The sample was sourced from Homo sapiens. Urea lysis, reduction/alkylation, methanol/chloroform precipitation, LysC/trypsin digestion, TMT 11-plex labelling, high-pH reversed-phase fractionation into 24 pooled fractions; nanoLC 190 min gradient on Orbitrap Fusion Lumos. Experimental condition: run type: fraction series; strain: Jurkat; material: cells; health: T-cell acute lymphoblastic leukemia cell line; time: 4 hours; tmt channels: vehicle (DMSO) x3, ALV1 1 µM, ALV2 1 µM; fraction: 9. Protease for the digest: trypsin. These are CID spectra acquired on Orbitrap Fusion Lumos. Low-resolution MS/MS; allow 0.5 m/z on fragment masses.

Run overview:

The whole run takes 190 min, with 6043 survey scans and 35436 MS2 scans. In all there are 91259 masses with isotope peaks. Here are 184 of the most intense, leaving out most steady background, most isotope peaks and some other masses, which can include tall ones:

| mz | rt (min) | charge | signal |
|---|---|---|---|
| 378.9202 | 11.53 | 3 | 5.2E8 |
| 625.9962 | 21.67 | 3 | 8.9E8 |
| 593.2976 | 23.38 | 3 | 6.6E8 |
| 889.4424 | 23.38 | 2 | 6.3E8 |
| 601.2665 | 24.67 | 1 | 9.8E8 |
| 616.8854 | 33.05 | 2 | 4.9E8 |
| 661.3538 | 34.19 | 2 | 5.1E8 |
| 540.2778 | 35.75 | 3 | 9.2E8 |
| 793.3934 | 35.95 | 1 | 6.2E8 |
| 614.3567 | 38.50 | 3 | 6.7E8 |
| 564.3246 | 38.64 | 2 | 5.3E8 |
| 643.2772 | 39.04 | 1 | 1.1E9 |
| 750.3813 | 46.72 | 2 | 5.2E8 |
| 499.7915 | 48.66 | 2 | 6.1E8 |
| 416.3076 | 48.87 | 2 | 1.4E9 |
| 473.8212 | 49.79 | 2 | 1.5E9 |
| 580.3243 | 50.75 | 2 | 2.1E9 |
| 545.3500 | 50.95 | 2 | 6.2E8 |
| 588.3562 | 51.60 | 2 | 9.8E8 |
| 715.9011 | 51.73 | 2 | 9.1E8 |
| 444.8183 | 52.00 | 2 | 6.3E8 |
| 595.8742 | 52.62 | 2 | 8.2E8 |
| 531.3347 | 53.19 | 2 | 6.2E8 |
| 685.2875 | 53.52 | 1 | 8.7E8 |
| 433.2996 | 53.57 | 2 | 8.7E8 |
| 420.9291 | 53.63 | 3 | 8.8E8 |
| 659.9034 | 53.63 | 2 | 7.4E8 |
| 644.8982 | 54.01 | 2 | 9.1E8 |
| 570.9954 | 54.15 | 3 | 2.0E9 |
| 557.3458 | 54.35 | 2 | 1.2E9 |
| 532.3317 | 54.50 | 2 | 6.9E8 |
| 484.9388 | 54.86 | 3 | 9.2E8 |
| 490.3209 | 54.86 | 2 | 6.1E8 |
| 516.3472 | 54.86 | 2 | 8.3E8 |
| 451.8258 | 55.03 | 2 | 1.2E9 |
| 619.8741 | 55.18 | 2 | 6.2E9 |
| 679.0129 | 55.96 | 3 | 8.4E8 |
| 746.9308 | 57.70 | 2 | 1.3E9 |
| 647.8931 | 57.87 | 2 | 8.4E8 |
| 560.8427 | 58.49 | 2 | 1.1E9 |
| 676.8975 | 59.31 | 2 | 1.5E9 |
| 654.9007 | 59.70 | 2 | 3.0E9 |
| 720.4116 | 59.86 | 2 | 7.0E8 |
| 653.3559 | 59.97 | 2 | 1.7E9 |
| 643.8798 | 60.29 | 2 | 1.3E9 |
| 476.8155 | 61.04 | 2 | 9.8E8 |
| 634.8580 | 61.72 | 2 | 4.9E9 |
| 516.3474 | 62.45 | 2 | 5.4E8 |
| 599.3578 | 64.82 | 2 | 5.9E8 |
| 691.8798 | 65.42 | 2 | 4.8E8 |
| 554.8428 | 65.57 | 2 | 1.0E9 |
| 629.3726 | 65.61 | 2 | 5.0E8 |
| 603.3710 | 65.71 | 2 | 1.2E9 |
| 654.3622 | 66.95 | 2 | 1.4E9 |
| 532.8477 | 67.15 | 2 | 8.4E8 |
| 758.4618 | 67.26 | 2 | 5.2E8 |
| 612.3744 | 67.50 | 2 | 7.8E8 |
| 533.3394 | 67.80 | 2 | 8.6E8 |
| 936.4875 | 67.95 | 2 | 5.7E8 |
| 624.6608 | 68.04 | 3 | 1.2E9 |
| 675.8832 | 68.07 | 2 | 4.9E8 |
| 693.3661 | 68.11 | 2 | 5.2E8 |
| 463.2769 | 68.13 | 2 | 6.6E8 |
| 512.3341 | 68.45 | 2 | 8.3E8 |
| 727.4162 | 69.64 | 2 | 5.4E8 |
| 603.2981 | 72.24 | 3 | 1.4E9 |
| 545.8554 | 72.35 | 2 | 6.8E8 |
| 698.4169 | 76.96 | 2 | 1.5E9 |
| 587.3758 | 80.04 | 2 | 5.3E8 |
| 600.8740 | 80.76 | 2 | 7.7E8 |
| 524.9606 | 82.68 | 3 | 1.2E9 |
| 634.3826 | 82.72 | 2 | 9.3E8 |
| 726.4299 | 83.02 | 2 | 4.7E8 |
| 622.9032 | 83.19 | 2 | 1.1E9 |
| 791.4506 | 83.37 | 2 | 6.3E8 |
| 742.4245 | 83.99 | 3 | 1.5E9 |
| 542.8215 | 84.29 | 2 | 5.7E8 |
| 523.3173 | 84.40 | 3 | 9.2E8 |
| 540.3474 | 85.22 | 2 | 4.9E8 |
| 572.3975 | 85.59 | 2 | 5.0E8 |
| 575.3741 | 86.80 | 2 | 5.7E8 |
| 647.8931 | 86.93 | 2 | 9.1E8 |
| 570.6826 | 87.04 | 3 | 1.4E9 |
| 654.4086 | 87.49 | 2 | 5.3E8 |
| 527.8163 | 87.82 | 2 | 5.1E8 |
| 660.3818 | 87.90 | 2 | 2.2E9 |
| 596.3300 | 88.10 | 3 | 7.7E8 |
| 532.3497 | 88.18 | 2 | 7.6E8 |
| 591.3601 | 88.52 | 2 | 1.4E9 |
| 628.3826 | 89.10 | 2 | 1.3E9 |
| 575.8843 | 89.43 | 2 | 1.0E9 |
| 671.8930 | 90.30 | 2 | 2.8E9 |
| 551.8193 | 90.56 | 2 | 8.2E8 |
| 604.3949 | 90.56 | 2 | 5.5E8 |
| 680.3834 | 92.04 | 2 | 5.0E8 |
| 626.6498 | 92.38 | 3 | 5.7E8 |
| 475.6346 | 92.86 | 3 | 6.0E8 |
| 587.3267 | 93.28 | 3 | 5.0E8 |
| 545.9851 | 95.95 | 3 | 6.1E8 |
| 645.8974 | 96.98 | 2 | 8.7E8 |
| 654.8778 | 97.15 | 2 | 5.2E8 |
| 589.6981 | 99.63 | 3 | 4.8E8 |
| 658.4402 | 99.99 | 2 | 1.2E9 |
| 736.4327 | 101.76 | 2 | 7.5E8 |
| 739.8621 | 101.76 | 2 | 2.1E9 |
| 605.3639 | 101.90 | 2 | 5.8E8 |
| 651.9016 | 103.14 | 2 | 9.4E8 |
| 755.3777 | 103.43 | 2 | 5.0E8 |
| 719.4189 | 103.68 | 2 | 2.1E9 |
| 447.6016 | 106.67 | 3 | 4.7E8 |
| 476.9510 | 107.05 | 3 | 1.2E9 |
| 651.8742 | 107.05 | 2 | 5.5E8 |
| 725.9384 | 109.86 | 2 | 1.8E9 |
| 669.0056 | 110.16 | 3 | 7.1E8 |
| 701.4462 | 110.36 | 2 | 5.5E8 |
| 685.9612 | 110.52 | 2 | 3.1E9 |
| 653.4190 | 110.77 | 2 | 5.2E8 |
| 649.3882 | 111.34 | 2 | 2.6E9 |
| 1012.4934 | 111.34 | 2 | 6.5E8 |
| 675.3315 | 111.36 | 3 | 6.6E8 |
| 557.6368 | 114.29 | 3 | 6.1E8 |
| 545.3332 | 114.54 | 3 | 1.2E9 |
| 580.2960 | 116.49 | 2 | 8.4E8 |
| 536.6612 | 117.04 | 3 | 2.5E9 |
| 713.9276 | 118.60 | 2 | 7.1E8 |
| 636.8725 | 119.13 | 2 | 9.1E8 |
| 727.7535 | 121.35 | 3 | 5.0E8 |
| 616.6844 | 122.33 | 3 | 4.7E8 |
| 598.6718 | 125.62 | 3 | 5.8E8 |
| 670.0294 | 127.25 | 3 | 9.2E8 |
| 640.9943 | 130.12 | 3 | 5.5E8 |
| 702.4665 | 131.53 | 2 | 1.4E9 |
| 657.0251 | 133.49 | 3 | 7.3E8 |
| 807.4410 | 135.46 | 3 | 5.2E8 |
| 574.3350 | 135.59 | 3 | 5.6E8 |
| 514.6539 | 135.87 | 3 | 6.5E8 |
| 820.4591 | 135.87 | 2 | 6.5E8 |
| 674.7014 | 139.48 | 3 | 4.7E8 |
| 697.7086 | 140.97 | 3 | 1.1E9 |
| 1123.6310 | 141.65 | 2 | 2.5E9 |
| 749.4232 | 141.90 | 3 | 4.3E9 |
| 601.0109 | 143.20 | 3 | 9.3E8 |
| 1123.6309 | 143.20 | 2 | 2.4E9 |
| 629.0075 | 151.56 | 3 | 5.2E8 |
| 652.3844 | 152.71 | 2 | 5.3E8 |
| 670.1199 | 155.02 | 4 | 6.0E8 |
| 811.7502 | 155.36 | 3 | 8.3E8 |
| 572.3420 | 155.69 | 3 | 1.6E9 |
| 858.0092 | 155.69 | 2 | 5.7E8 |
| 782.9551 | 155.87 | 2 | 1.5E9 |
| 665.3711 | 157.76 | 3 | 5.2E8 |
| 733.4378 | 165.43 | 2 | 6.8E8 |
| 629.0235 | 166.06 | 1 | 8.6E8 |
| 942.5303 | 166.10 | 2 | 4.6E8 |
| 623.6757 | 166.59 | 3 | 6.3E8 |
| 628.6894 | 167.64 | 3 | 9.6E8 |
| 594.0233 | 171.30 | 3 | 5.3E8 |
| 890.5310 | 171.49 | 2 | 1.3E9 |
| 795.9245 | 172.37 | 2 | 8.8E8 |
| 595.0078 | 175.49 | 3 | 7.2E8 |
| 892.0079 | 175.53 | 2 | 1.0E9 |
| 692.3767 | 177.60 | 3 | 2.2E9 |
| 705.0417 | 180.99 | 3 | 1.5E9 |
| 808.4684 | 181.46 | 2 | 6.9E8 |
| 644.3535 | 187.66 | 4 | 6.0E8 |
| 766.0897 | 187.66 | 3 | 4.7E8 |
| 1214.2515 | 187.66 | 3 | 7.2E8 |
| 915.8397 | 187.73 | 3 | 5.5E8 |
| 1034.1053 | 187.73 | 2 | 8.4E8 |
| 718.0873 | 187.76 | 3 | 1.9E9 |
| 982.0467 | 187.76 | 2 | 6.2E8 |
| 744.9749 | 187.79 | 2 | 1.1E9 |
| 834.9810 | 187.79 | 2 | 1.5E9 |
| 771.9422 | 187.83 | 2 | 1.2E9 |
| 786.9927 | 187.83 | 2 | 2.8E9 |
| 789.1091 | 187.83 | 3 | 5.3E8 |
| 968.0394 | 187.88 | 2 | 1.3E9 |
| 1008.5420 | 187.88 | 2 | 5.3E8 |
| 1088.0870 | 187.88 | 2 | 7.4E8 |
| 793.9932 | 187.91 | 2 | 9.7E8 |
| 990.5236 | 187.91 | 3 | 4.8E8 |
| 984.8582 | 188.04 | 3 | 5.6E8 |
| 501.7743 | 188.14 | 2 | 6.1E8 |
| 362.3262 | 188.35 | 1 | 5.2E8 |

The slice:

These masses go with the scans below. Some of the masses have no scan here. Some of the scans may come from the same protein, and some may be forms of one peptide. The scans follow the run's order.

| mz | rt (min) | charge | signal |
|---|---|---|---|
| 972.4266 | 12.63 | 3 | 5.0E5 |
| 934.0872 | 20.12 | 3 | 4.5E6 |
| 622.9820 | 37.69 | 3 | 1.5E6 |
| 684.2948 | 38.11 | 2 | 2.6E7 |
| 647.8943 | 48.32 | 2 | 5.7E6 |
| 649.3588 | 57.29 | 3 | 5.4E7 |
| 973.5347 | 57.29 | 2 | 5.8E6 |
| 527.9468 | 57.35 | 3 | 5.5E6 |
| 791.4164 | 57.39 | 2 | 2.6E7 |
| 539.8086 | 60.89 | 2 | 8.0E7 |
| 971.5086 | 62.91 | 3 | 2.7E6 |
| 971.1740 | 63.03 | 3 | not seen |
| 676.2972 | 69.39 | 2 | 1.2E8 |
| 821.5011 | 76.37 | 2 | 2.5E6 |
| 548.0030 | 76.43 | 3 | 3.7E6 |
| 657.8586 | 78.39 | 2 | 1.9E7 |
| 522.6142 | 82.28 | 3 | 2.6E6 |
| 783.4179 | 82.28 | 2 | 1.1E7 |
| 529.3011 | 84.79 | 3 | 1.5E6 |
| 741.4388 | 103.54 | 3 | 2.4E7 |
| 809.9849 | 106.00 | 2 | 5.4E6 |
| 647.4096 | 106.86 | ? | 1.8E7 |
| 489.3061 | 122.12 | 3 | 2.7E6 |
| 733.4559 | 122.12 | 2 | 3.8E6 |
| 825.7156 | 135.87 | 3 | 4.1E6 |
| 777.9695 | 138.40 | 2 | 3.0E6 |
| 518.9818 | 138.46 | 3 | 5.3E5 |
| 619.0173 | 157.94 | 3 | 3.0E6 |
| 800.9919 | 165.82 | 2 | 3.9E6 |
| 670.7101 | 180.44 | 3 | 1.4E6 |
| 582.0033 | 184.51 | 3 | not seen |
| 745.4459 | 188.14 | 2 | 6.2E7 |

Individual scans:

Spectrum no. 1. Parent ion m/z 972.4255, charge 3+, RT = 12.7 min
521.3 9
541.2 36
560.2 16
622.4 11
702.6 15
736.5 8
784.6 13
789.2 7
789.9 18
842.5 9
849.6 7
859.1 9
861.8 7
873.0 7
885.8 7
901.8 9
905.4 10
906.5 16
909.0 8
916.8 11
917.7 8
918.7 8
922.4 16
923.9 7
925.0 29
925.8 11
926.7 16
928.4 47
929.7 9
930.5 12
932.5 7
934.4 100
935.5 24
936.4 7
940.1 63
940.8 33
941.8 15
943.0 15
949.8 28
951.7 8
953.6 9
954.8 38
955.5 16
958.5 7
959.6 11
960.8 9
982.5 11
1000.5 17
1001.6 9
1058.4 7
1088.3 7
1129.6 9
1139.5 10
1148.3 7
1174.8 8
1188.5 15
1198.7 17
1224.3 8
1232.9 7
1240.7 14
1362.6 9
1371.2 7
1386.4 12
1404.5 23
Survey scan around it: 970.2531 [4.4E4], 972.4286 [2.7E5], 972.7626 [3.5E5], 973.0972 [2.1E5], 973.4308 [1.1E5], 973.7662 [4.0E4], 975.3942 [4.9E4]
Assignment: (+229.16)-ASPSENNAGGGS(+79.97)PSSGSGGNPTNTSGTTR (65%); (+229.16)-ASPSENNAGGGSPSSGS(+79.97)GGNPTNTSGTTR (5%); (+229.16)-ASPSENNAGGGSPS(+79.97)SGSGGNPTNTSGTTR (5%); (+229.16)-ASPSENNAGGGSPSS(+79.97)GSGGNPTNTSGTTR (5%)
Positional isomers that this scan does not fully resolve.
Fragment matches for the first candidate: 521.3 is y5, 622.4 is y6, 736.5 is y7, 789.2 is y17^2+, 873.0 is y18^2+, 901.8 is y19^2+, 934.4 is y9, 935.5 is y9 M+1, 940.1 is parent-H3PO4^3+, 958.5 is y21^2+, 982.5 is b8-H2O or b20-H2O^2+, 1000.5 is b8, 1001.6 is b8 M+1, 1240.7 is b12-H3PO4, 1371.2 is b28^2+

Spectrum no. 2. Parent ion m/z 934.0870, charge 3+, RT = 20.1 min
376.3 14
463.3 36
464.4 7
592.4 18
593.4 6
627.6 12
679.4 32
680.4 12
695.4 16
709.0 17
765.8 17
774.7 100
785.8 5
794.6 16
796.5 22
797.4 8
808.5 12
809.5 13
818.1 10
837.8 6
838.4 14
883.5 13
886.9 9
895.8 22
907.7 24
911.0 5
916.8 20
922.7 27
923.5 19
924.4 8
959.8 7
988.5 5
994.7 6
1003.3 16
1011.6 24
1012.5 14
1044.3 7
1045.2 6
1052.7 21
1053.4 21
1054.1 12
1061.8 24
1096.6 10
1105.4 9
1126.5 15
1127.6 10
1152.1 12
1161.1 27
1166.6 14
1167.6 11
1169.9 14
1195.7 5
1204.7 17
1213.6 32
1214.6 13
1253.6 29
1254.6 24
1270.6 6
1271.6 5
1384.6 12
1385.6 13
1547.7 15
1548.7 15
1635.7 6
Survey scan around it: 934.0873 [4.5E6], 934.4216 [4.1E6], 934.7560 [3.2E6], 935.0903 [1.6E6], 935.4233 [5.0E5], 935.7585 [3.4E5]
Assignment: (+229.16)-YSSQTSQDSGNYSNEDESESK(+229.16) (99%)
Fragment matches: 376.3 is y1, 463.3 is y2, 464.4 is y2 M+1, 592.4 is y3, 593.4 is y3 M+1, 679.4 is y4, 680.4 is y4 M+1, 695.4 is b4, 709.0 is y10^2+, 774.7 is b12^2+, 794.6 is y12^2+, 796.5 is b5, 797.4 is b5 M+1, 808.5 is y5, 818.1 is b13^2+, 837.8 is y13^2+, 883.5 is b6, 895.8 is y14^2+, 923.5 is y6, 924.4 is y6 M+1, 959.8 is y15^2+, 1003.3 is y16^2+, 1011.6 is b7, 1012.5 is b7 M+1, 1052.7 is b17-H2O^2+ or y7, 1053.4 is y17^2+, 1061.8 is b17^2+, 1105.4 is b18^2+, 1126.5 is b8, 1127.6 is b8 M+1, 1152.1 is y19-H2O^2+, 1161.1 is y19^2+, 1166.6 is y8, 1167.6 is y8 M+1, 1169.9 is b19^2+, 1204.7 is y20^2+, 1213.6 is b9, 1214.6 is b9 M+1, 1253.6 is y9, 1254.6 is y9 M+1, 1270.6 is b10, 1271.6 is b10 M+1, 1384.6 is b11, 1385.6 is b11 M+1, 1547.7 is b12, 1548.7 is b12 M+1

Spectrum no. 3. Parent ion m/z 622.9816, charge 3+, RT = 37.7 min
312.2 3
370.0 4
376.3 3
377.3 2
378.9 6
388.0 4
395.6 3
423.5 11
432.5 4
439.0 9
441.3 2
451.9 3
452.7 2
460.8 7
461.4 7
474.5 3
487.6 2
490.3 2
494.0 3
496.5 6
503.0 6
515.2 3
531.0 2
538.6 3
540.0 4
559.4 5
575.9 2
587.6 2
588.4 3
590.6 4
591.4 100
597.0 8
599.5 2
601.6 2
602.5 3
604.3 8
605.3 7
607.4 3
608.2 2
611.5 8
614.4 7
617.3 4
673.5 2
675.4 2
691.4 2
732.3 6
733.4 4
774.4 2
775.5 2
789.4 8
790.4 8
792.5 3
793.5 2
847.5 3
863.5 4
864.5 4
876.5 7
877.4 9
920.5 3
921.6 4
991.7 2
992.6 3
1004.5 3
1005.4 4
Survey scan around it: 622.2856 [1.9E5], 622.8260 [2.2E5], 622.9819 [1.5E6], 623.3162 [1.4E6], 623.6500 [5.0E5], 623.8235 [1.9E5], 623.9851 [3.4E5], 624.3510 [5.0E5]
Assignment: (+229.16)-FLNSTAGASGGAYEHR (99%)
Fragment matches: 312.2 is y2, 439.0 is y8^2+, 441.3 is y3, 490.3 is b2, 675.4 is y5, 691.4 is b4, 732.3 is y6, 774.4 is b5-H2O, 789.4 is y7, 792.5 is b5, 863.5 is b6, 876.5 is y8, 920.5 is b7, 1004.5 is y10

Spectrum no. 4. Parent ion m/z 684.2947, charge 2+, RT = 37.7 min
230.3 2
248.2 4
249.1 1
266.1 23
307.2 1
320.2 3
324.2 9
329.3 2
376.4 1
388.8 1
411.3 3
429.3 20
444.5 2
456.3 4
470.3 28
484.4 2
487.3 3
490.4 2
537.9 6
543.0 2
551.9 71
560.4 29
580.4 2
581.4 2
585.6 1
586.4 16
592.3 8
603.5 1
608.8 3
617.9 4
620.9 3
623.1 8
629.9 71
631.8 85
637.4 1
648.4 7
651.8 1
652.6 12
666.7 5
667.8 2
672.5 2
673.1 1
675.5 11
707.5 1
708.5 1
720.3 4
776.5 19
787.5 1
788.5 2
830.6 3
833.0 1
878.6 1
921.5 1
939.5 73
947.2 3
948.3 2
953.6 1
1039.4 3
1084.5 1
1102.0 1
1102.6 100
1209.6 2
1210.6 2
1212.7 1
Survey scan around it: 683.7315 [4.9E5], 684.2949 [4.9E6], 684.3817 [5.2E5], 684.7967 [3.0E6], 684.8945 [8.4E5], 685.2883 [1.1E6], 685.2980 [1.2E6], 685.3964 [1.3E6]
Assignment: (+229.16)-VDGM(+15.99)QYYC(+57.02)S (99%)
Fragment matches: 248.2 is y2-H2O, 266.1 is y2, 411.3 is y3-H2O, 429.3 is y3, 444.5 is b2, 592.3 is y4, 648.4 is b4, 675.5 is parent-H2O^2+, 720.3 is y5, 776.5 is b5, 939.5 is b6, 1039.4 is y8, 1102.6 is b7

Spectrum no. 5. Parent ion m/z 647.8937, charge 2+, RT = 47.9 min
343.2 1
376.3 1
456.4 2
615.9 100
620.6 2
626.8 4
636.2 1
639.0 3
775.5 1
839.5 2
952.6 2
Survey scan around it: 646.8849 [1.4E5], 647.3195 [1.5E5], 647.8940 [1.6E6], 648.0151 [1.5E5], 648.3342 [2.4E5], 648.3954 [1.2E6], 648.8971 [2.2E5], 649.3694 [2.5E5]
Assignment: (+229.16)-LLSQTM(+15.99)K(+229.16) (65%); (+229.16)-LLGYNEK(+229.16) (20%)
More than one peptide fits the precursor and some of the fragments.
Fragment matches for the first candidate: 376.3 is y1, 456.4 is b2, 639.0 is parent-H2O^2+

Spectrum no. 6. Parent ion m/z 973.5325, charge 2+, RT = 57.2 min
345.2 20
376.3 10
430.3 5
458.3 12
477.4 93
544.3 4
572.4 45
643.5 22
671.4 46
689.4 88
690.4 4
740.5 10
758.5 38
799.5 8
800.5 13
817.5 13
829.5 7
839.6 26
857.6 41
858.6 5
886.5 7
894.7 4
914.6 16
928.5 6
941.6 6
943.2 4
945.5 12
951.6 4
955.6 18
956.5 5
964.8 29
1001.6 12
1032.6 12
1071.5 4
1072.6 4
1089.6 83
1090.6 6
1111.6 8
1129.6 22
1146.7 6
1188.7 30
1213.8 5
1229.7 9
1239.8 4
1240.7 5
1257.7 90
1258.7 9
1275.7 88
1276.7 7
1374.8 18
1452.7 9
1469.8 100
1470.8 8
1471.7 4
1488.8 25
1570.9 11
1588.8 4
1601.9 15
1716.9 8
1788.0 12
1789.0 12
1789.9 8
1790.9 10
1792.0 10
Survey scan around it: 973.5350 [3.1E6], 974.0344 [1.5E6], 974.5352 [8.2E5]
Assignment: (+229.16)-DINVSVGSQQPDTK(+229.16) (99%)
Fragment matches: 345.2 is b1, 376.3 is y1, 430.3 is a2, 458.3 is b2, 477.4 is y2, 544.3 is a3, 572.4 is b3, 643.5 is a4, 671.4 is b4, 689.4 is y4, 690.4 is y4 M+1, 740.5 is b5-H2O, 758.5 is b5, 799.5 is y5-H2O, 800.5 is y5-NH3, 817.5 is y5, 829.5 is a6, 839.6 is b6-H2O, 857.6 is b6, 858.6 is b6 M+1, 886.5 is a7, 914.6 is b7, 928.5 is y6-NH3, 945.5 is y6, 964.8 is parent-H2O^2+, 1001.6 is b8, 1032.6 is y7, 1071.5 is y8-H2O, 1072.6 is y8-NH3, 1089.6 is y8, 1090.6 is y8 M+1, 1111.6 is b9-H2O, 1129.6 is b9, 1188.7 is y9, 1229.7 is a10, 1239.8 is b10-H2O, 1240.7 is b10-NH3, 1257.7 is b10, 1275.7 is y10, 1276.7 is y10 M+1, 1374.8 is y11, 1452.7 is b12-NH3, 1469.8 is b12, 1488.8 is y12, 1570.9 is b13, 1601.9 is y13

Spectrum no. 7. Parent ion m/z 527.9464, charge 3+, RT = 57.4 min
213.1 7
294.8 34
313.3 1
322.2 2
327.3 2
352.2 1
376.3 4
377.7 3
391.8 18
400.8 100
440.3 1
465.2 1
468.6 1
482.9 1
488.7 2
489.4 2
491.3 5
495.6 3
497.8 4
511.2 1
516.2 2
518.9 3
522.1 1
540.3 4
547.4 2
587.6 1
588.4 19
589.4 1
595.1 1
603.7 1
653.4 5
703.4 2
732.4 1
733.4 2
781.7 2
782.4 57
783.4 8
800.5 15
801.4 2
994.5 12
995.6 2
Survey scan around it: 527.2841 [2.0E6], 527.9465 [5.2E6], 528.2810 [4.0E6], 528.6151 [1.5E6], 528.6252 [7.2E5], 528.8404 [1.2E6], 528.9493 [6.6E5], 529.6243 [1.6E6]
Assignment: (+229.16)-YM(+15.99)LEPDPDK(+229.16) (99%)
Fragment matches: 294.8 is y3^2+, 376.3 is y1, 391.8 is b4^2+ or y5-H2O^2+, 400.8 is y5^2+, 491.3 is y2, 497.8 is b6^2+, 540.3 is b2, 588.4 is y3, 589.4 is y3 M+1, 653.4 is b3, 703.4 is y4, 782.4 is b4, 783.4 is b4 M+1, 800.5 is y5, 801.4 is y5 M+1, 994.5 is b6, 995.6 is b6 M+1

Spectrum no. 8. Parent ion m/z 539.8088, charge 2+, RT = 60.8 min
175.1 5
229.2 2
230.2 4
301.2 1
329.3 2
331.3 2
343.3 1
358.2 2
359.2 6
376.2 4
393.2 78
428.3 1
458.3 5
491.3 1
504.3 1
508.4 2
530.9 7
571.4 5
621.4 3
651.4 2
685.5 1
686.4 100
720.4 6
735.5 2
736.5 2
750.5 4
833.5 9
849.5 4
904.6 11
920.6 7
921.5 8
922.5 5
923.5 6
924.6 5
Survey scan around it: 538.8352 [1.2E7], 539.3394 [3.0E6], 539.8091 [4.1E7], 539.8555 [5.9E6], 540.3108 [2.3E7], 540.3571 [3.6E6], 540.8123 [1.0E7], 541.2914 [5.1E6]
Assignment: (+229.16)-EVIDFAR (99%)
Fragment matches: 175.1 is y1, 331.3 is a1, 359.2 is b1, 376.2 is y3-NH3, 393.2 is y3, 458.3 is b2, 530.9 is parent-H2O^2+, 571.4 is b3, 621.4 is y5, 686.4 is b4, 720.4 is y6, 833.5 is b5, 904.6 is b6

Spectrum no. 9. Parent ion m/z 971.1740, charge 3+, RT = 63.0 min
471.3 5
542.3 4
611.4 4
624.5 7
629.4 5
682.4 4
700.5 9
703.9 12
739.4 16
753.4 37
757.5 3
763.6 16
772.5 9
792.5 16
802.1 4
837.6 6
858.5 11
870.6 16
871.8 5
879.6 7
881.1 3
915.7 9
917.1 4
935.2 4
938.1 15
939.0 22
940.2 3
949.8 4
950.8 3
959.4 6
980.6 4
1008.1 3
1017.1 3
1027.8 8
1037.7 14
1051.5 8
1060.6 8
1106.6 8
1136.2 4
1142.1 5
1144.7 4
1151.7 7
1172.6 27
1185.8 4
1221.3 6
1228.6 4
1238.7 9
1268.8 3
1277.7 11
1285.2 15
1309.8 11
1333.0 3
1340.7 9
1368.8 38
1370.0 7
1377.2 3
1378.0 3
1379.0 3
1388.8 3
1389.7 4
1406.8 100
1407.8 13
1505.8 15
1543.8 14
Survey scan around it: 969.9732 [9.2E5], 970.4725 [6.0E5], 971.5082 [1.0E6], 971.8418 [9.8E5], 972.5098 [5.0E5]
Assignment: (+229.16)-QLASAGTGPC(+57.02)PVHPASNGTSPAPALPAR (99%)
Fragment matches: 471.3 is b2, 542.3 is b3, 624.5 is y6, 629.4 is b4, 682.4 is b5-H2O, 700.5 is b5, 703.9 is y15^2+, 753.4 is b13^2+, 757.5 is b6, 763.6 is y16-H2O^2+, 772.5 is y16^2+, 792.5 is y8, 802.1 is b14^2+, 837.6 is b15^2+, 858.5 is b7, 870.6 is y18^2+, 879.6 is y9, 881.1 is b16^2+, 915.7 is b8, 938.1 is b17^2+, 980.6 is y10, 1008.1 is b19-H2O^2+, 1017.1 is b19^2+, 1027.8 is y21^2+, 1037.7 is y11, 1060.6 is b20^2+, 1106.6 is y23^2+, 1142.1 is y24^2+, 1151.7 is y12, 1172.6 is b10, 1185.8 is y25^2+, 1221.3 is y26^2+, 1228.6 is b24^2+, 1238.7 is y13, 1268.8 is y27-H2O^2+, 1277.7 is y27^2+, 1285.2 is b25^2+, 1309.8 is y14, 1340.7 is a12, 1368.8 is b12, 1370.0 is b12 M+1, 1388.8 is y15-H2O, 1406.8 is y15, 1407.8 is y15 M+1, 1505.8 is b13, 1543.8 is y16

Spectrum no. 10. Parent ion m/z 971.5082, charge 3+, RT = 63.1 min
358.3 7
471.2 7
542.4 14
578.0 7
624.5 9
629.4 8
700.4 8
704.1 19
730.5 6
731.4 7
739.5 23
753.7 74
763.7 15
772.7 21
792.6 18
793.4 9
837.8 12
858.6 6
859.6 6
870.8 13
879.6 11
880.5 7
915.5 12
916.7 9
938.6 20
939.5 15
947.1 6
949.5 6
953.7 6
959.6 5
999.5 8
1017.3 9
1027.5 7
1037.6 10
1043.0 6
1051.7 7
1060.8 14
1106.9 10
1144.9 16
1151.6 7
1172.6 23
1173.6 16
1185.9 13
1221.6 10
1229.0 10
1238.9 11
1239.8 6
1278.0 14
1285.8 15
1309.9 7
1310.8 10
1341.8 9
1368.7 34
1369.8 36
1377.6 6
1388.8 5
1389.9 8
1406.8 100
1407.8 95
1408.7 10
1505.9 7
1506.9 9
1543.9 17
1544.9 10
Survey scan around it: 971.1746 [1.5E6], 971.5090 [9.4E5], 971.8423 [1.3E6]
Assignment: (+229.16)-QLASAGTGPC(+57.02)PVHPASNGTSPAPALPAR with an M+1 precursor (70%); (+229.16)-QLASAGTGPC(+57.02)PVHPASN(+0.98)GTSPAPALPAR (30%)
Deamidation and a 13C precursor both add about 1 Da.
Fragment matches for the first candidate: 358.3 is b1, 542.4 is b3, 624.5 is y6, 629.4 is b4, 700.4 is b5, 704.1 is y15^2+, 739.5 is b6-H2O, 753.7 is b13^2+, 772.7 is y16^2+, 792.6 is y8, 793.4 is y8 M+1, 837.8 is b15^2+, 858.6 is b7, 870.8 is y18^2+, 879.6 is y9, 880.5 is y9 M+1, 915.5 is b8, 1017.3 is b19^2+, 1027.5 is y21^2+, 1037.6 is y11, 1051.7 is b20-H2O^2+, 1060.8 is b20^2+, 1106.9 is y23^2+, 1144.9 is b22^2+, 1151.6 is y12, 1172.6 is b10, 1173.6 is b10 M+1, 1185.9 is y25^2+, 1221.6 is y26^2+ or y13-NH3, 1229.0 is b24^2+, 1278.0 is y27^2+, 1309.9 is y14, 1368.7 is b12, 1388.8 is y15-H2O, 1406.8 is y15, 1407.8 is y15 M+1, 1505.9 is b13, 1543.9 is y16, 1544.9 is y16 M+1

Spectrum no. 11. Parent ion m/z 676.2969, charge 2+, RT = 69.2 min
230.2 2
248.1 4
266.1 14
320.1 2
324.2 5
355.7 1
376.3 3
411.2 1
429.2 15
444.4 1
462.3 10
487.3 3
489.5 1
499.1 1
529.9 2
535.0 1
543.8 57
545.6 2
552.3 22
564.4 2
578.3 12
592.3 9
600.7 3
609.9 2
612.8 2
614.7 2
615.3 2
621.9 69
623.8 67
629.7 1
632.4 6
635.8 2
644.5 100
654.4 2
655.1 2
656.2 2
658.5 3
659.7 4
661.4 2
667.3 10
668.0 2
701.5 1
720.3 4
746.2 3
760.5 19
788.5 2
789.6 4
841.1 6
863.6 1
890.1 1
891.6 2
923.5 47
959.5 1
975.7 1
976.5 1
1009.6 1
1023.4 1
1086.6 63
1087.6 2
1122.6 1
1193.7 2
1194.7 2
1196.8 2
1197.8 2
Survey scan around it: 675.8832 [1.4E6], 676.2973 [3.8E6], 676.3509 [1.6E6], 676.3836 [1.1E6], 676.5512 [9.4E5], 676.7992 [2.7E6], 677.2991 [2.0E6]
Compared with scan 4, the neutral mass is about 16.00 Da lighter. Recurring here: scan 4's y2, y3, y4 and y5. Moved by the same mass: that scan's b4 to 632.4, b5 to 760.5, b6 to 923.5, b7 to 1086.6.
Assignment: (+229.16)-VDGMQYYC(+57.02)S (99%)
Fragment matches: 248.1 is y2-H2O, 266.1 is y2, 429.2 is y3, 592.3 is y4, 632.4 is b4, 667.3 is parent-H2O^2+, 720.3 is y5, 760.5 is b5, 923.5 is b6, 1086.6 is b7, 1087.6 is b7 M+1

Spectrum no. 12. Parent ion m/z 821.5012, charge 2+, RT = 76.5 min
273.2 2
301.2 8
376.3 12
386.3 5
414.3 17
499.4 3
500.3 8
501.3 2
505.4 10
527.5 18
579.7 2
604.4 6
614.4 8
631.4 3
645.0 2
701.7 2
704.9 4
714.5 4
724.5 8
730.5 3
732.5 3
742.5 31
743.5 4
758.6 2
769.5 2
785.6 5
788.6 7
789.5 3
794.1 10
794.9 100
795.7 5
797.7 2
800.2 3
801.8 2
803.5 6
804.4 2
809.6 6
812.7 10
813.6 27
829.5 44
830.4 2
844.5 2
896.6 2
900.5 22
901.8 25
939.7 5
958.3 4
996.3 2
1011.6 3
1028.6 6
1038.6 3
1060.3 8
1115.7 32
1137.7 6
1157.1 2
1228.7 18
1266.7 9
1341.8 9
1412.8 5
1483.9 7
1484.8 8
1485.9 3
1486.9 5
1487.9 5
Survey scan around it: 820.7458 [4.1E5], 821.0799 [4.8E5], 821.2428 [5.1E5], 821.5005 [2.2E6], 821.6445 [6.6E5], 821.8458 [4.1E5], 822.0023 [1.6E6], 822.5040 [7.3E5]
Assignment: (+229.16)-AIISQAPQVEK(+229.16) (99%)
Fragment matches: 273.2 is a1, 301.2 is b1, 376.3 is y1, 386.3 is a2, 414.3 is b2, 499.4 is a3, 505.4 is y2, 527.5 is b3, 604.4 is y3, 614.4 is b4, 724.5 is b5-H2O, 732.5 is y4, 742.5 is b5, 743.5 is b5 M+1, 785.6 is a6, 812.7 is parent-H2O^2+, 813.6 is b6, 829.5 is y5, 830.4 is y5 M+1, 900.5 is y6, 1011.6 is y7-NH3, 1028.6 is y7, 1038.6 is b8, 1115.7 is y8, 1137.7 is b9, 1228.7 is y9, 1266.7 is b10, 1341.8 is y10

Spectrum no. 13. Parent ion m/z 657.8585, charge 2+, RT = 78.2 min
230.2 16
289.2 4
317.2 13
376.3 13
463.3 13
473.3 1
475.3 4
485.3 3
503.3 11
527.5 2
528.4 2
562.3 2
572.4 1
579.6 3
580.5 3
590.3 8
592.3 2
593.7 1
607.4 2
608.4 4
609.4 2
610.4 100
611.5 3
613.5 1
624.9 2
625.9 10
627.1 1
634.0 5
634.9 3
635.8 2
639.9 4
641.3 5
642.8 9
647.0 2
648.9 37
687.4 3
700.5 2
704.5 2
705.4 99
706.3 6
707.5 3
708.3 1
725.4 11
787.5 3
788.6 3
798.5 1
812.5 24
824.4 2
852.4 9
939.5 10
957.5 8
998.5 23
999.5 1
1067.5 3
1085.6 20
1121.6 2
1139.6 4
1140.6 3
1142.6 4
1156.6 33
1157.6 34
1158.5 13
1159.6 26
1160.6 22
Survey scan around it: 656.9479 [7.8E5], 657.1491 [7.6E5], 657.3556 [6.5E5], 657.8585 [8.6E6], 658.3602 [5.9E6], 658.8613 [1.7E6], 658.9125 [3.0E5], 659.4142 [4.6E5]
Assignment: (+229.16)-SWSDFSK(+229.16) (99%)
Fragment matches: 289.2 is a1, 317.2 is b1, 376.3 is y1, 463.3 is y2, 475.3 is a2, 485.3 is b2-H2O, 503.3 is b2, 562.3 is a3, 590.3 is b3, 610.4 is y3, 611.5 is y3 M+1, 648.9 is parent-H2O^2+, 687.4 is b4-H2O, 705.4 is b4, 706.3 is b4 M+1, 725.4 is y4, 812.5 is y5, 852.4 is b5, 939.5 is b6, 998.5 is y6, 999.5 is y6 M+1

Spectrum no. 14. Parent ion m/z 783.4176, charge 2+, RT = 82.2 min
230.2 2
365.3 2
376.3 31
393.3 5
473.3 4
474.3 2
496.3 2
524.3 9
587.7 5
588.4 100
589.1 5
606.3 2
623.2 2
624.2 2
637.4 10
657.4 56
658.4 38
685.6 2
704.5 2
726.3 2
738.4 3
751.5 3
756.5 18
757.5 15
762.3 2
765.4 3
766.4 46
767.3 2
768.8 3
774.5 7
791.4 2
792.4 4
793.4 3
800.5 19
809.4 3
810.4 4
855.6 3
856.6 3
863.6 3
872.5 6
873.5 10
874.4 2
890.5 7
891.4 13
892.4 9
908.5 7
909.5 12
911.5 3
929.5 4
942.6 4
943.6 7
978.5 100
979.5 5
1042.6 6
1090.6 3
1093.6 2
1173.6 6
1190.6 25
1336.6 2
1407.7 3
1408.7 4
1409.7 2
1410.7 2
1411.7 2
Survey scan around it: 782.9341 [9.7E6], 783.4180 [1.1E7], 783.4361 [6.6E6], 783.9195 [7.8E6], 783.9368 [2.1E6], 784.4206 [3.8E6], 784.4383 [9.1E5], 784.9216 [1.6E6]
Relative to scan 7, this peptide measures about 16.00 Da lighter. Recurring here: that scan's y1, y3 and y5. Shifted by that mass: that scan's b2 to 524.3, b3 to 637.4, b4 to 766.4, b6 to 978.5.
Assignment: (+229.16)-YMLEPDPDK(+229.16) (99%)
Fragment matches: 365.3 is a1, 376.3 is y1, 393.3 is b1, 473.3 is y2-H2O, 496.3 is a2, 524.3 is b2, 588.4 is y3, 637.4 is b3, 738.4 is a4, 766.4 is b4, 767.3 is b4 M+1, 774.5 is parent-H2O^2+, 800.5 is y5, 863.6 is b5, 911.5 is y6-H2O, 929.5 is y6, 978.5 is b6, 979.5 is b6 M+1, 1042.6 is y7, 1173.6 is y8, 1190.6 is b8

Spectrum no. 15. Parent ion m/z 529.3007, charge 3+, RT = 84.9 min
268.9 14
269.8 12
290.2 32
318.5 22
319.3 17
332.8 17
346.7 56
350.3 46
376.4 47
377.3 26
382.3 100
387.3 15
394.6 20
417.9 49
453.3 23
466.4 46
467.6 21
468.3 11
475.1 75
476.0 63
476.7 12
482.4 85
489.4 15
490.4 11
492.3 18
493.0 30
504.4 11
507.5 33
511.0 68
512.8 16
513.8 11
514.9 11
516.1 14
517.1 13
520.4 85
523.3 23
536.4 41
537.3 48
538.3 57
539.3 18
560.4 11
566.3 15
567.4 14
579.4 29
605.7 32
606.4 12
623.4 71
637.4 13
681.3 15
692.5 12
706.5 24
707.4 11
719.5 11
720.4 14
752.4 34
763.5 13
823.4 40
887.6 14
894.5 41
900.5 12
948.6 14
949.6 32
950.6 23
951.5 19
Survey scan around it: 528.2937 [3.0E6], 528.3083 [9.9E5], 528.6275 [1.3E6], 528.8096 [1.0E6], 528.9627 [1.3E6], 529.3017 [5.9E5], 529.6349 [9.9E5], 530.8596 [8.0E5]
Assignment: (+229.16)-VHLLAAEGLYDR (99%)
Fragment matches: 290.2 is y2, 346.7 is b4^2+, 382.3 is b5^2+, 417.9 is b6^2+, 453.3 is y3, 466.4 is b2, 482.4 is b7^2+, 504.4 is y9^2+, 511.0 is b8^2+, 566.3 is y4, 579.4 is b3, 623.4 is y5, 692.5 is b4, 706.5 is b11^2+, 752.4 is y6, 763.5 is b5, 823.4 is y7, 894.5 is y8

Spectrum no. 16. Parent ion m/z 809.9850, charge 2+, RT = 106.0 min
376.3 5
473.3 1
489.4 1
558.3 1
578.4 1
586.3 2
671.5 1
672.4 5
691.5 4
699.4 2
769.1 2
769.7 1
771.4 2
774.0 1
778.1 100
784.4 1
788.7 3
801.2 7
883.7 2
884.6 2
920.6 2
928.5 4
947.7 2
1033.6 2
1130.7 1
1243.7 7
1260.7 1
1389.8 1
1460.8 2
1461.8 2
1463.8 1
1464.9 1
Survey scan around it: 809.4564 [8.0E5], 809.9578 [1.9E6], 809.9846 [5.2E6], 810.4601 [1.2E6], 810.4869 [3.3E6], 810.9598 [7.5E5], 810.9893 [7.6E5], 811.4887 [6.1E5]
Assignment: (+229.16)-AQQDVIM(+15.99)VLK(+229.16) (90%)
Fragment matches: 376.3 is y1, 489.4 is y2, 672.4 is b4, 771.4 is b5, 801.2 is parent-H2O^2+, 947.7 is y6, 1243.7 is b9

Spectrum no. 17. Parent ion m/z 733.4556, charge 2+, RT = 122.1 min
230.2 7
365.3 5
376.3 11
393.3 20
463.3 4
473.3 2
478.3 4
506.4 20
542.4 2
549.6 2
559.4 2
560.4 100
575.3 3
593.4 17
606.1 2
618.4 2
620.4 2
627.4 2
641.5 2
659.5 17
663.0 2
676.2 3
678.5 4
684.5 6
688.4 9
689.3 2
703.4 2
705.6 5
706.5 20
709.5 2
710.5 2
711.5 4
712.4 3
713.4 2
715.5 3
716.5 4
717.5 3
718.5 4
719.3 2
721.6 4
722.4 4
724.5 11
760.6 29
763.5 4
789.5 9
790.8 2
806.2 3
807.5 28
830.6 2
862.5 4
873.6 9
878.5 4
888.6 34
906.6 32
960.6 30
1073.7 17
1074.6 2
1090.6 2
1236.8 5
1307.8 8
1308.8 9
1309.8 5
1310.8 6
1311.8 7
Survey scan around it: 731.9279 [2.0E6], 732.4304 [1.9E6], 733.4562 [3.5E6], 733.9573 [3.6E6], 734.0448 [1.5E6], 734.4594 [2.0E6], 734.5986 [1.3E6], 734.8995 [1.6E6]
Assignment: (+229.16)-YISITVPSK(+229.16) (99%)
Fragment matches: 365.3 is a1, 376.3 is y1, 393.3 is b1, 463.3 is y2, 478.3 is a2, 506.4 is b2, 542.4 is y3-H2O, 560.4 is y3, 575.3 is b3-H2O, 593.4 is b3, 641.5 is y4-H2O, 659.5 is y4, 678.5 is a4, 688.4 is b4-H2O, 689.3 is b4-H2O M+1, 706.5 is b4, 724.5 is parent-H2O^2+, 760.6 is y5, 789.5 is b5-H2O, 807.5 is b5, 873.6 is y6, 888.6 is b6-H2O, 906.6 is b6, 960.6 is y7, 1073.7 is y8, 1074.6 is y8 M+1, 1090.6 is b8

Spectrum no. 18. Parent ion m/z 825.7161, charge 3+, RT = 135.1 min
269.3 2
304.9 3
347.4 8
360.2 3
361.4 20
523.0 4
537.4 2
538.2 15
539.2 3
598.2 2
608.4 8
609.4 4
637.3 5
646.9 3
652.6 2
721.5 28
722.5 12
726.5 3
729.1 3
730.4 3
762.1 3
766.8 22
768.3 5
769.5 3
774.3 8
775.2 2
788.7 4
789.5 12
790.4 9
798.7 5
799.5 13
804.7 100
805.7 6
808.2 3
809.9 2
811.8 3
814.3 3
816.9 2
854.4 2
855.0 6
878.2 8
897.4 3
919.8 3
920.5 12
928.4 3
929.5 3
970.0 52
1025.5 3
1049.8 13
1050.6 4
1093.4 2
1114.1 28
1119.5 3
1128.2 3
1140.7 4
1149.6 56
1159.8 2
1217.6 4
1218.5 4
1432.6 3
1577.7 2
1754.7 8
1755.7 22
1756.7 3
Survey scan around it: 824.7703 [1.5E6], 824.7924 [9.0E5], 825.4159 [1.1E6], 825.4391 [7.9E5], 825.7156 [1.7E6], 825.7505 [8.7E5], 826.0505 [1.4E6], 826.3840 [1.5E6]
Assignment: (+229.16)-HLGAIPPESGDFQEMVC(+57.02)QAC(+57.02) (99%)
Fragment matches: 269.3 is b3^2+, 304.9 is b4^2+, 360.2 is y3-H2O, 361.4 is b5^2+, 523.0 is b8^2+, 537.4 is b3, 538.2 is y4, 539.2 is y4 M+1, 608.4 is b4, 609.4 is b4 M+1, 637.3 is y5, 721.5 is b5, 722.5 is b5 M+1, 768.3 is y6, 769.5 is y6 M+1, 854.4 is b14^2+, 897.4 is y7, 970.0 is b16^2+, 1025.5 is y8, 1049.8 is b17^2+, 1754.7 is y15

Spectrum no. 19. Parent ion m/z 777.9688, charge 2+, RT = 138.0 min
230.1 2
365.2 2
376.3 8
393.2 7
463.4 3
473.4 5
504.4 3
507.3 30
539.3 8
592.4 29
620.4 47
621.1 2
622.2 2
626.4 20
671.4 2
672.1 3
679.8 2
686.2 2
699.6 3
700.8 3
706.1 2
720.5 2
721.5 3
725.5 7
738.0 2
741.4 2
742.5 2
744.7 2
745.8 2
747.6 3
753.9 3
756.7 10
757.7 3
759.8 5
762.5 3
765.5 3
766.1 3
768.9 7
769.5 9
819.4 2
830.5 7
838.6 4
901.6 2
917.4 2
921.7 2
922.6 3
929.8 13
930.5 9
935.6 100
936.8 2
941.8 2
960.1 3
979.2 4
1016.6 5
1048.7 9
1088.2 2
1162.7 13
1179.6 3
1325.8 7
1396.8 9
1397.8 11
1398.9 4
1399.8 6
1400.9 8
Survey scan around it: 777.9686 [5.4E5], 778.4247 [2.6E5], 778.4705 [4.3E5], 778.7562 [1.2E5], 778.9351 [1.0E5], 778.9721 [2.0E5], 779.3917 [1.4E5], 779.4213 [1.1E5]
Assignment: (+229.16)-YNIPLVSYK(+229.16) (99%)
Fragment matches: 365.2 is a1, 376.3 is y1, 393.2 is b1, 507.3 is b2, 539.3 is y2, 592.4 is a3, 620.4 is b3, 626.4 is y3, 725.5 is y4, 830.5 is b5, 838.6 is y5, 929.8 is b6, 935.6 is y6, 936.8 is y6 M+1, 1016.6 is b7, 1048.7 is y7, 1162.7 is y8, 1179.6 is b8

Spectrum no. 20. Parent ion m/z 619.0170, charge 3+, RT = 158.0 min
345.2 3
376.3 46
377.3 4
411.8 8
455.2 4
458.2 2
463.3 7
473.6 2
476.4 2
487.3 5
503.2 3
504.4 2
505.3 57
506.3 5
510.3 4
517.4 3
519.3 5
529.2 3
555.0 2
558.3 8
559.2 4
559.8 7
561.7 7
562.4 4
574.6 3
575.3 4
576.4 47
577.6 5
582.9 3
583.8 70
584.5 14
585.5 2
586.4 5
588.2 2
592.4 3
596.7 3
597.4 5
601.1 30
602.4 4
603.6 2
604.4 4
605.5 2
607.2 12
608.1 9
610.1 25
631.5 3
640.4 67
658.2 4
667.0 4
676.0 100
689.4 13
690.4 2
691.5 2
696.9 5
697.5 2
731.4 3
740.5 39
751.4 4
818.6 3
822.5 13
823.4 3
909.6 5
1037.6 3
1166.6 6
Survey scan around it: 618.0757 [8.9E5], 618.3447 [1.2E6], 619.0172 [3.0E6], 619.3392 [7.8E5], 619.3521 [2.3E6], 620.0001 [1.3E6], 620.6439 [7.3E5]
Assignment: (+229.16)-FVQFASQEIAEK(+229.16) (70%); (+229.16)-FVQFASQELAEK(+229.16) (30%)
These differ only by I and L, which have the same mass.
Fragment matches for the first candidate: 376.3 is y1, 476.4 is b2, 487.3 is y2-H2O, 505.3 is y2, 506.3 is y2 M+1, 517.4 is y7^2+, 519.3 is b7^2+, 558.3 is y3-H2O, 576.4 is y3, 577.6 is y3 M+1, 583.8 is b8^2+, 586.4 is b3-H2O, 604.4 is b3, 640.4 is b9^2+, 676.0 is b10^2+, 689.4 is y4, 751.4 is b4, 818.6 is y5, 822.5 is b5, 823.4 is b5 M+1, 909.6 is b6, 1037.6 is b7, 1166.6 is b8

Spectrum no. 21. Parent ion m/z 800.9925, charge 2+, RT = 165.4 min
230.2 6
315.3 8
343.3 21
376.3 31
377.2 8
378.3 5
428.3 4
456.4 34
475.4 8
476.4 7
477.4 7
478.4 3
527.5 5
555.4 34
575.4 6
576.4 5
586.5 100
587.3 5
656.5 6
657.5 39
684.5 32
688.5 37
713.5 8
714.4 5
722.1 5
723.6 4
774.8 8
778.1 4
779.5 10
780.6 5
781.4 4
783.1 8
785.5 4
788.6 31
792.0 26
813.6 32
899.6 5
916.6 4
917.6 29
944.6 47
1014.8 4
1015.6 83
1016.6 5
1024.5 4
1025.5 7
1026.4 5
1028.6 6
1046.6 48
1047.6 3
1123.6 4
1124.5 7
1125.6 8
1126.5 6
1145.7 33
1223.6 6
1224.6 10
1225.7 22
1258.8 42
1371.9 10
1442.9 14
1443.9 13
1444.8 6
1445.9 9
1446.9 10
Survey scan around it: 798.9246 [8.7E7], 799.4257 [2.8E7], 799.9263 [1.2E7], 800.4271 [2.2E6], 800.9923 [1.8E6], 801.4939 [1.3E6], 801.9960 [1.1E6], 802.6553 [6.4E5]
Assignment: (+229.16)-ILVEEMAPLK(+229.16) (99%)
Fragment matches: 315.3 is a1, 343.3 is b1, 376.3 is y1, 377.2 is y1 M+1, 428.3 is a2, 456.4 is b2, 527.5 is a3, 555.4 is b3, 586.5 is y3, 656.5 is a4, 657.5 is y4, 684.5 is b4, 785.5 is a5, 788.6 is y5, 792.0 is parent-H2O^2+, 813.6 is b5, 899.6 is y6-H2O, 916.6 is a6, 917.6 is y6, 944.6 is b6, 1015.6 is b7, 1016.6 is b7 M+1, 1028.6 is y7-H2O, 1046.6 is y7, 1047.6 is y7 M+1, 1145.7 is y8, 1225.7 is b9, 1258.8 is y9

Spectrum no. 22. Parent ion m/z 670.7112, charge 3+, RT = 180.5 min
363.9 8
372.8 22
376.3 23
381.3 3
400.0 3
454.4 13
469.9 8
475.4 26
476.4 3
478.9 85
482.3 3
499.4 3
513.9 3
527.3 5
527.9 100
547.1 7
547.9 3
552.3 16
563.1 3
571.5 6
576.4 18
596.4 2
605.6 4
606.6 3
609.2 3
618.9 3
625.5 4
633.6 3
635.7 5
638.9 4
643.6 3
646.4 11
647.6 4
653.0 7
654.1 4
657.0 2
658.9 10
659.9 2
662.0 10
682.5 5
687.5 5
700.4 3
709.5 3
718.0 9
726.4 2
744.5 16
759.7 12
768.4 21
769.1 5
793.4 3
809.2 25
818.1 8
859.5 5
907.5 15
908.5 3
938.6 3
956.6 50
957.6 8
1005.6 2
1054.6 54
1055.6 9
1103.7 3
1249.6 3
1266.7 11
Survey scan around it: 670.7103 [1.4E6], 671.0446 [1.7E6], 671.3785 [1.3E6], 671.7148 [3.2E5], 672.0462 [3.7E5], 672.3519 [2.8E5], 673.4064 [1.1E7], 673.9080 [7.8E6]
Assignment: (+229.16)-VAVM(+15.99)FNFPDPATVK(+229.16) (99%)
Fragment matches: 372.8 is y5^2+, 376.3 is y1, 454.4 is b6^2+, 469.9 is y7-H2O^2+, 475.4 is y2, 476.4 is y2 M+1, 478.9 is y7^2+, 499.4 is b3, 527.9 is b7^2+, 552.3 is y8^2+, 576.4 is y3, 646.4 is b4, 682.5 is b10^2+, 718.0 is b11^2+, 744.5 is y5, 768.4 is b12^2+, 793.4 is b5, 809.2 is b13-H2O^2+, 818.1 is b13^2+, 859.5 is y6, 907.5 is b6, 908.5 is b6 M+1, 938.6 is y7-H2O, 956.6 is y7, 957.6 is y7 M+1, 1054.6 is b7, 1055.6 is b7 M+1, 1103.7 is y8, 1266.7 is b9

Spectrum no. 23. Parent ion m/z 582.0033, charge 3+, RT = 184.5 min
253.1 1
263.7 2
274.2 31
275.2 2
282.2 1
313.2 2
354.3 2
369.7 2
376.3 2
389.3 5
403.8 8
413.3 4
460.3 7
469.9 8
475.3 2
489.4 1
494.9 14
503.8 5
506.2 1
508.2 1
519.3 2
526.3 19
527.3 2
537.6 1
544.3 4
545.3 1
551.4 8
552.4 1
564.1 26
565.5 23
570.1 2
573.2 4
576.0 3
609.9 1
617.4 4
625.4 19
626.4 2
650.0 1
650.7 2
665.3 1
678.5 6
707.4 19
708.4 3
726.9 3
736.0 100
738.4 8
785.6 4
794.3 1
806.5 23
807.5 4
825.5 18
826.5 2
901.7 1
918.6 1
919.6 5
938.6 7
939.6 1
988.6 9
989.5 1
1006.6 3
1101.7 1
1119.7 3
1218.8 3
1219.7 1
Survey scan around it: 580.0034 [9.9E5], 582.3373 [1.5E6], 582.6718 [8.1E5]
Assignment: (+229.16)-SLGGYVLSLVHDVR (99%)
Fragment matches: 274.2 is y2, 369.7 is y6^2+, 389.3 is y3, 403.8 is b6^2+, 413.3 is y7^2+, 460.3 is b7^2+, 469.9 is y8^2+, 494.9 is b8-H2O^2+, 503.8 is b8^2+, 526.3 is y4, 527.3 is y4 M+1, 544.3 is b4, 545.3 is b4 M+1, 551.4 is b9-H2O^2+, 576.0 is parent-H2O^3+, 625.4 is y5, 626.4 is y5 M+1, 678.5 is b11^2+, 707.4 is b5, 708.4 is b5 M+1, 726.9 is b12-H2O^2+, 736.0 is b12^2+, 738.4 is y6, 785.6 is b13^2+, 806.5 is b6, 807.5 is b6 M+1, 825.5 is y7, 826.5 is y7 M+1, 919.6 is b7, 938.6 is y8, 939.6 is y8 M+1, 988.6 is b8-H2O, 989.5 is b8-H2O M+1, 1006.6 is b8, 1119.7 is b9, 1218.8 is b10, 1219.7 is b10 M+1

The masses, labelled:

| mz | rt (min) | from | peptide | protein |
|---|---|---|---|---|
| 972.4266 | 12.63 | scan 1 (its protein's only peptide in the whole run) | (+229.16)-ASPSENNAGGGS(+79.97)PSSGSGGNPTNTSGTTR (site uncertain) | SNRK (rests on one peptide) |
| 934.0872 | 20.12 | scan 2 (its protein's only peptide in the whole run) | (+229.16)-YSSQTSQDSGNYSNEDESESK(+229.16) | IFNAR1 (rests on one peptide) |
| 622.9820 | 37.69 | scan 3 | (+229.16)-FLNSTAGASGGAYEHR | HNRNPH1 |
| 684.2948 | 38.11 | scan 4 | (+229.16)-VDGM(+15.99)QYYC(+57.02)S | UBR7 |
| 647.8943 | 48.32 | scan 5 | (+229.16)-LLSQTM(+15.99)K(+229.16) (uncertain) | LRBA, if the peptide is right |
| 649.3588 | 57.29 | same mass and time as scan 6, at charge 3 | (+229.16)-DINVSVGSQQPDTK(+229.16) | LRBA |
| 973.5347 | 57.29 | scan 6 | (+229.16)-DINVSVGSQQPDTK(+229.16) | LRBA |
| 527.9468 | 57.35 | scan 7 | (+229.16)-YM(+15.99)LEPDPDK(+229.16) | AAK1 |
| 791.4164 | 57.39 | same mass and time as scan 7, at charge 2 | (+229.16)-YM(+15.99)LEPDPDK(+229.16) | AAK1 |
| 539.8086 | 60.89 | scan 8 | (+229.16)-EVIDFAR | MRPL43 |
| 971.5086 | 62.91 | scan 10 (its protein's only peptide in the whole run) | (+229.16)-QLASAGTGPC(+57.02)PVHPASNGTSPAPALPAR with an M+1 precursor (uncertain) | RTL6 (rests on one peptide) |
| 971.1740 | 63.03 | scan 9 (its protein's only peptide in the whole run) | (+229.16)-QLASAGTGPC(+57.02)PVHPASNGTSPAPALPAR | RTL6 (rests on one peptide) |
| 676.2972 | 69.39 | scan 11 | (+229.16)-VDGMQYYC(+57.02)S | UBR7 |
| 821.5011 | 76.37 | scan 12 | (+229.16)-AIISQAPQVEK(+229.16) | ZAP70 |
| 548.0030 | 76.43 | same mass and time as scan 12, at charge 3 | (+229.16)-AIISQAPQVEK(+229.16) | ZAP70 |
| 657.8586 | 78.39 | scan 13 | (+229.16)-SWSDFSK(+229.16) | XYLB |
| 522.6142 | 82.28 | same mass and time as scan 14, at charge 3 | (+229.16)-YMLEPDPDK(+229.16) | AAK1 |
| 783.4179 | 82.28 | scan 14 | (+229.16)-YMLEPDPDK(+229.16) | AAK1 |
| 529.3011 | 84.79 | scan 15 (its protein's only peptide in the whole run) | (+229.16)-VHLLAAEGLYDR | C2CD4C (rests on one peptide) |
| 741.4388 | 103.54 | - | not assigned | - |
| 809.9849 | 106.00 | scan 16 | (+229.16)-AQQDVIM(+15.99)VLK(+229.16) | LRBA |
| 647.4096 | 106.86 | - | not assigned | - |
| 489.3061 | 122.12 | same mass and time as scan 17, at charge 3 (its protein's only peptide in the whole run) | (+229.16)-YISITVPSK(+229.16) | SLC35B3 (rests on one peptide) |
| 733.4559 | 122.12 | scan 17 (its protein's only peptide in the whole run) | (+229.16)-YISITVPSK(+229.16) | SLC35B3 (rests on one peptide) |
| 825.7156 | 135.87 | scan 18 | (+229.16)-HLGAIPPESGDFQEMVC(+57.02)QAC(+57.02) | UBR7 |
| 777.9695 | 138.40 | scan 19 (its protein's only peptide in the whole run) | (+229.16)-YNIPLVSYK(+229.16) | SNRK (rests on one peptide) |
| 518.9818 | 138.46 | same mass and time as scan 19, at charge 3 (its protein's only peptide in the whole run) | (+229.16)-YNIPLVSYK(+229.16) | SNRK (rests on one peptide) |
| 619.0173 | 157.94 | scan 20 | (+229.16)-FVQFASQEIAEK(+229.16) (I or L uncertain) | HNRNPH1 (or a close relative) |
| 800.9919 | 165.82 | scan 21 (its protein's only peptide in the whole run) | (+229.16)-ILVEEMAPLK(+229.16) | ZSCAN26 (rests on one peptide) |
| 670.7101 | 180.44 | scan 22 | (+229.16)-VAVM(+15.99)FNFPDPATVK(+229.16) | LRBA |
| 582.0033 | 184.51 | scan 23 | (+229.16)-SLGGYVLSLVHDVR | ZAP70 |
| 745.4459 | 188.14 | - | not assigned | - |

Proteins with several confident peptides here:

- Scans 1 and 19: 2 peptides of SNF-related serine/threonine-protein kinase (SNRK, Q9NRH2). These scans cover residues 280-288 and 596-624 of its 765 residues.
- Scans 3 and 20: 2 peptides of Heterogeneous nuclear ribonucleoprotein H (HNRNPH1, P31943). These scans cover residues 156-167 and 360-375 of its 449 residues. 1 of the peptides could also come from a close relative.
- Scans 4, 11 and 18: 2 peptides of Putative E3 ubiquitin-protein ligase UBR7 (UBR7, Q8N806). These scans cover residues 166-185 and 417-425 of its 425 residues.
- Scans 6, 16 and 22: 3 peptides of Lipopolysaccharide-responsive and beige-like anchor protein (LRBA, P50851). These scans cover residues 964-977, 2161-2174 and 2504-2513 of its 2863 residues. Scan 5 may belong here too.
- Scans 12 and 23: 2 peptides of Tyrosine-protein kinase ZAP-70 (ZAP70, P43403). These scans cover residues 42-55 and 141-151 of its 619 residues.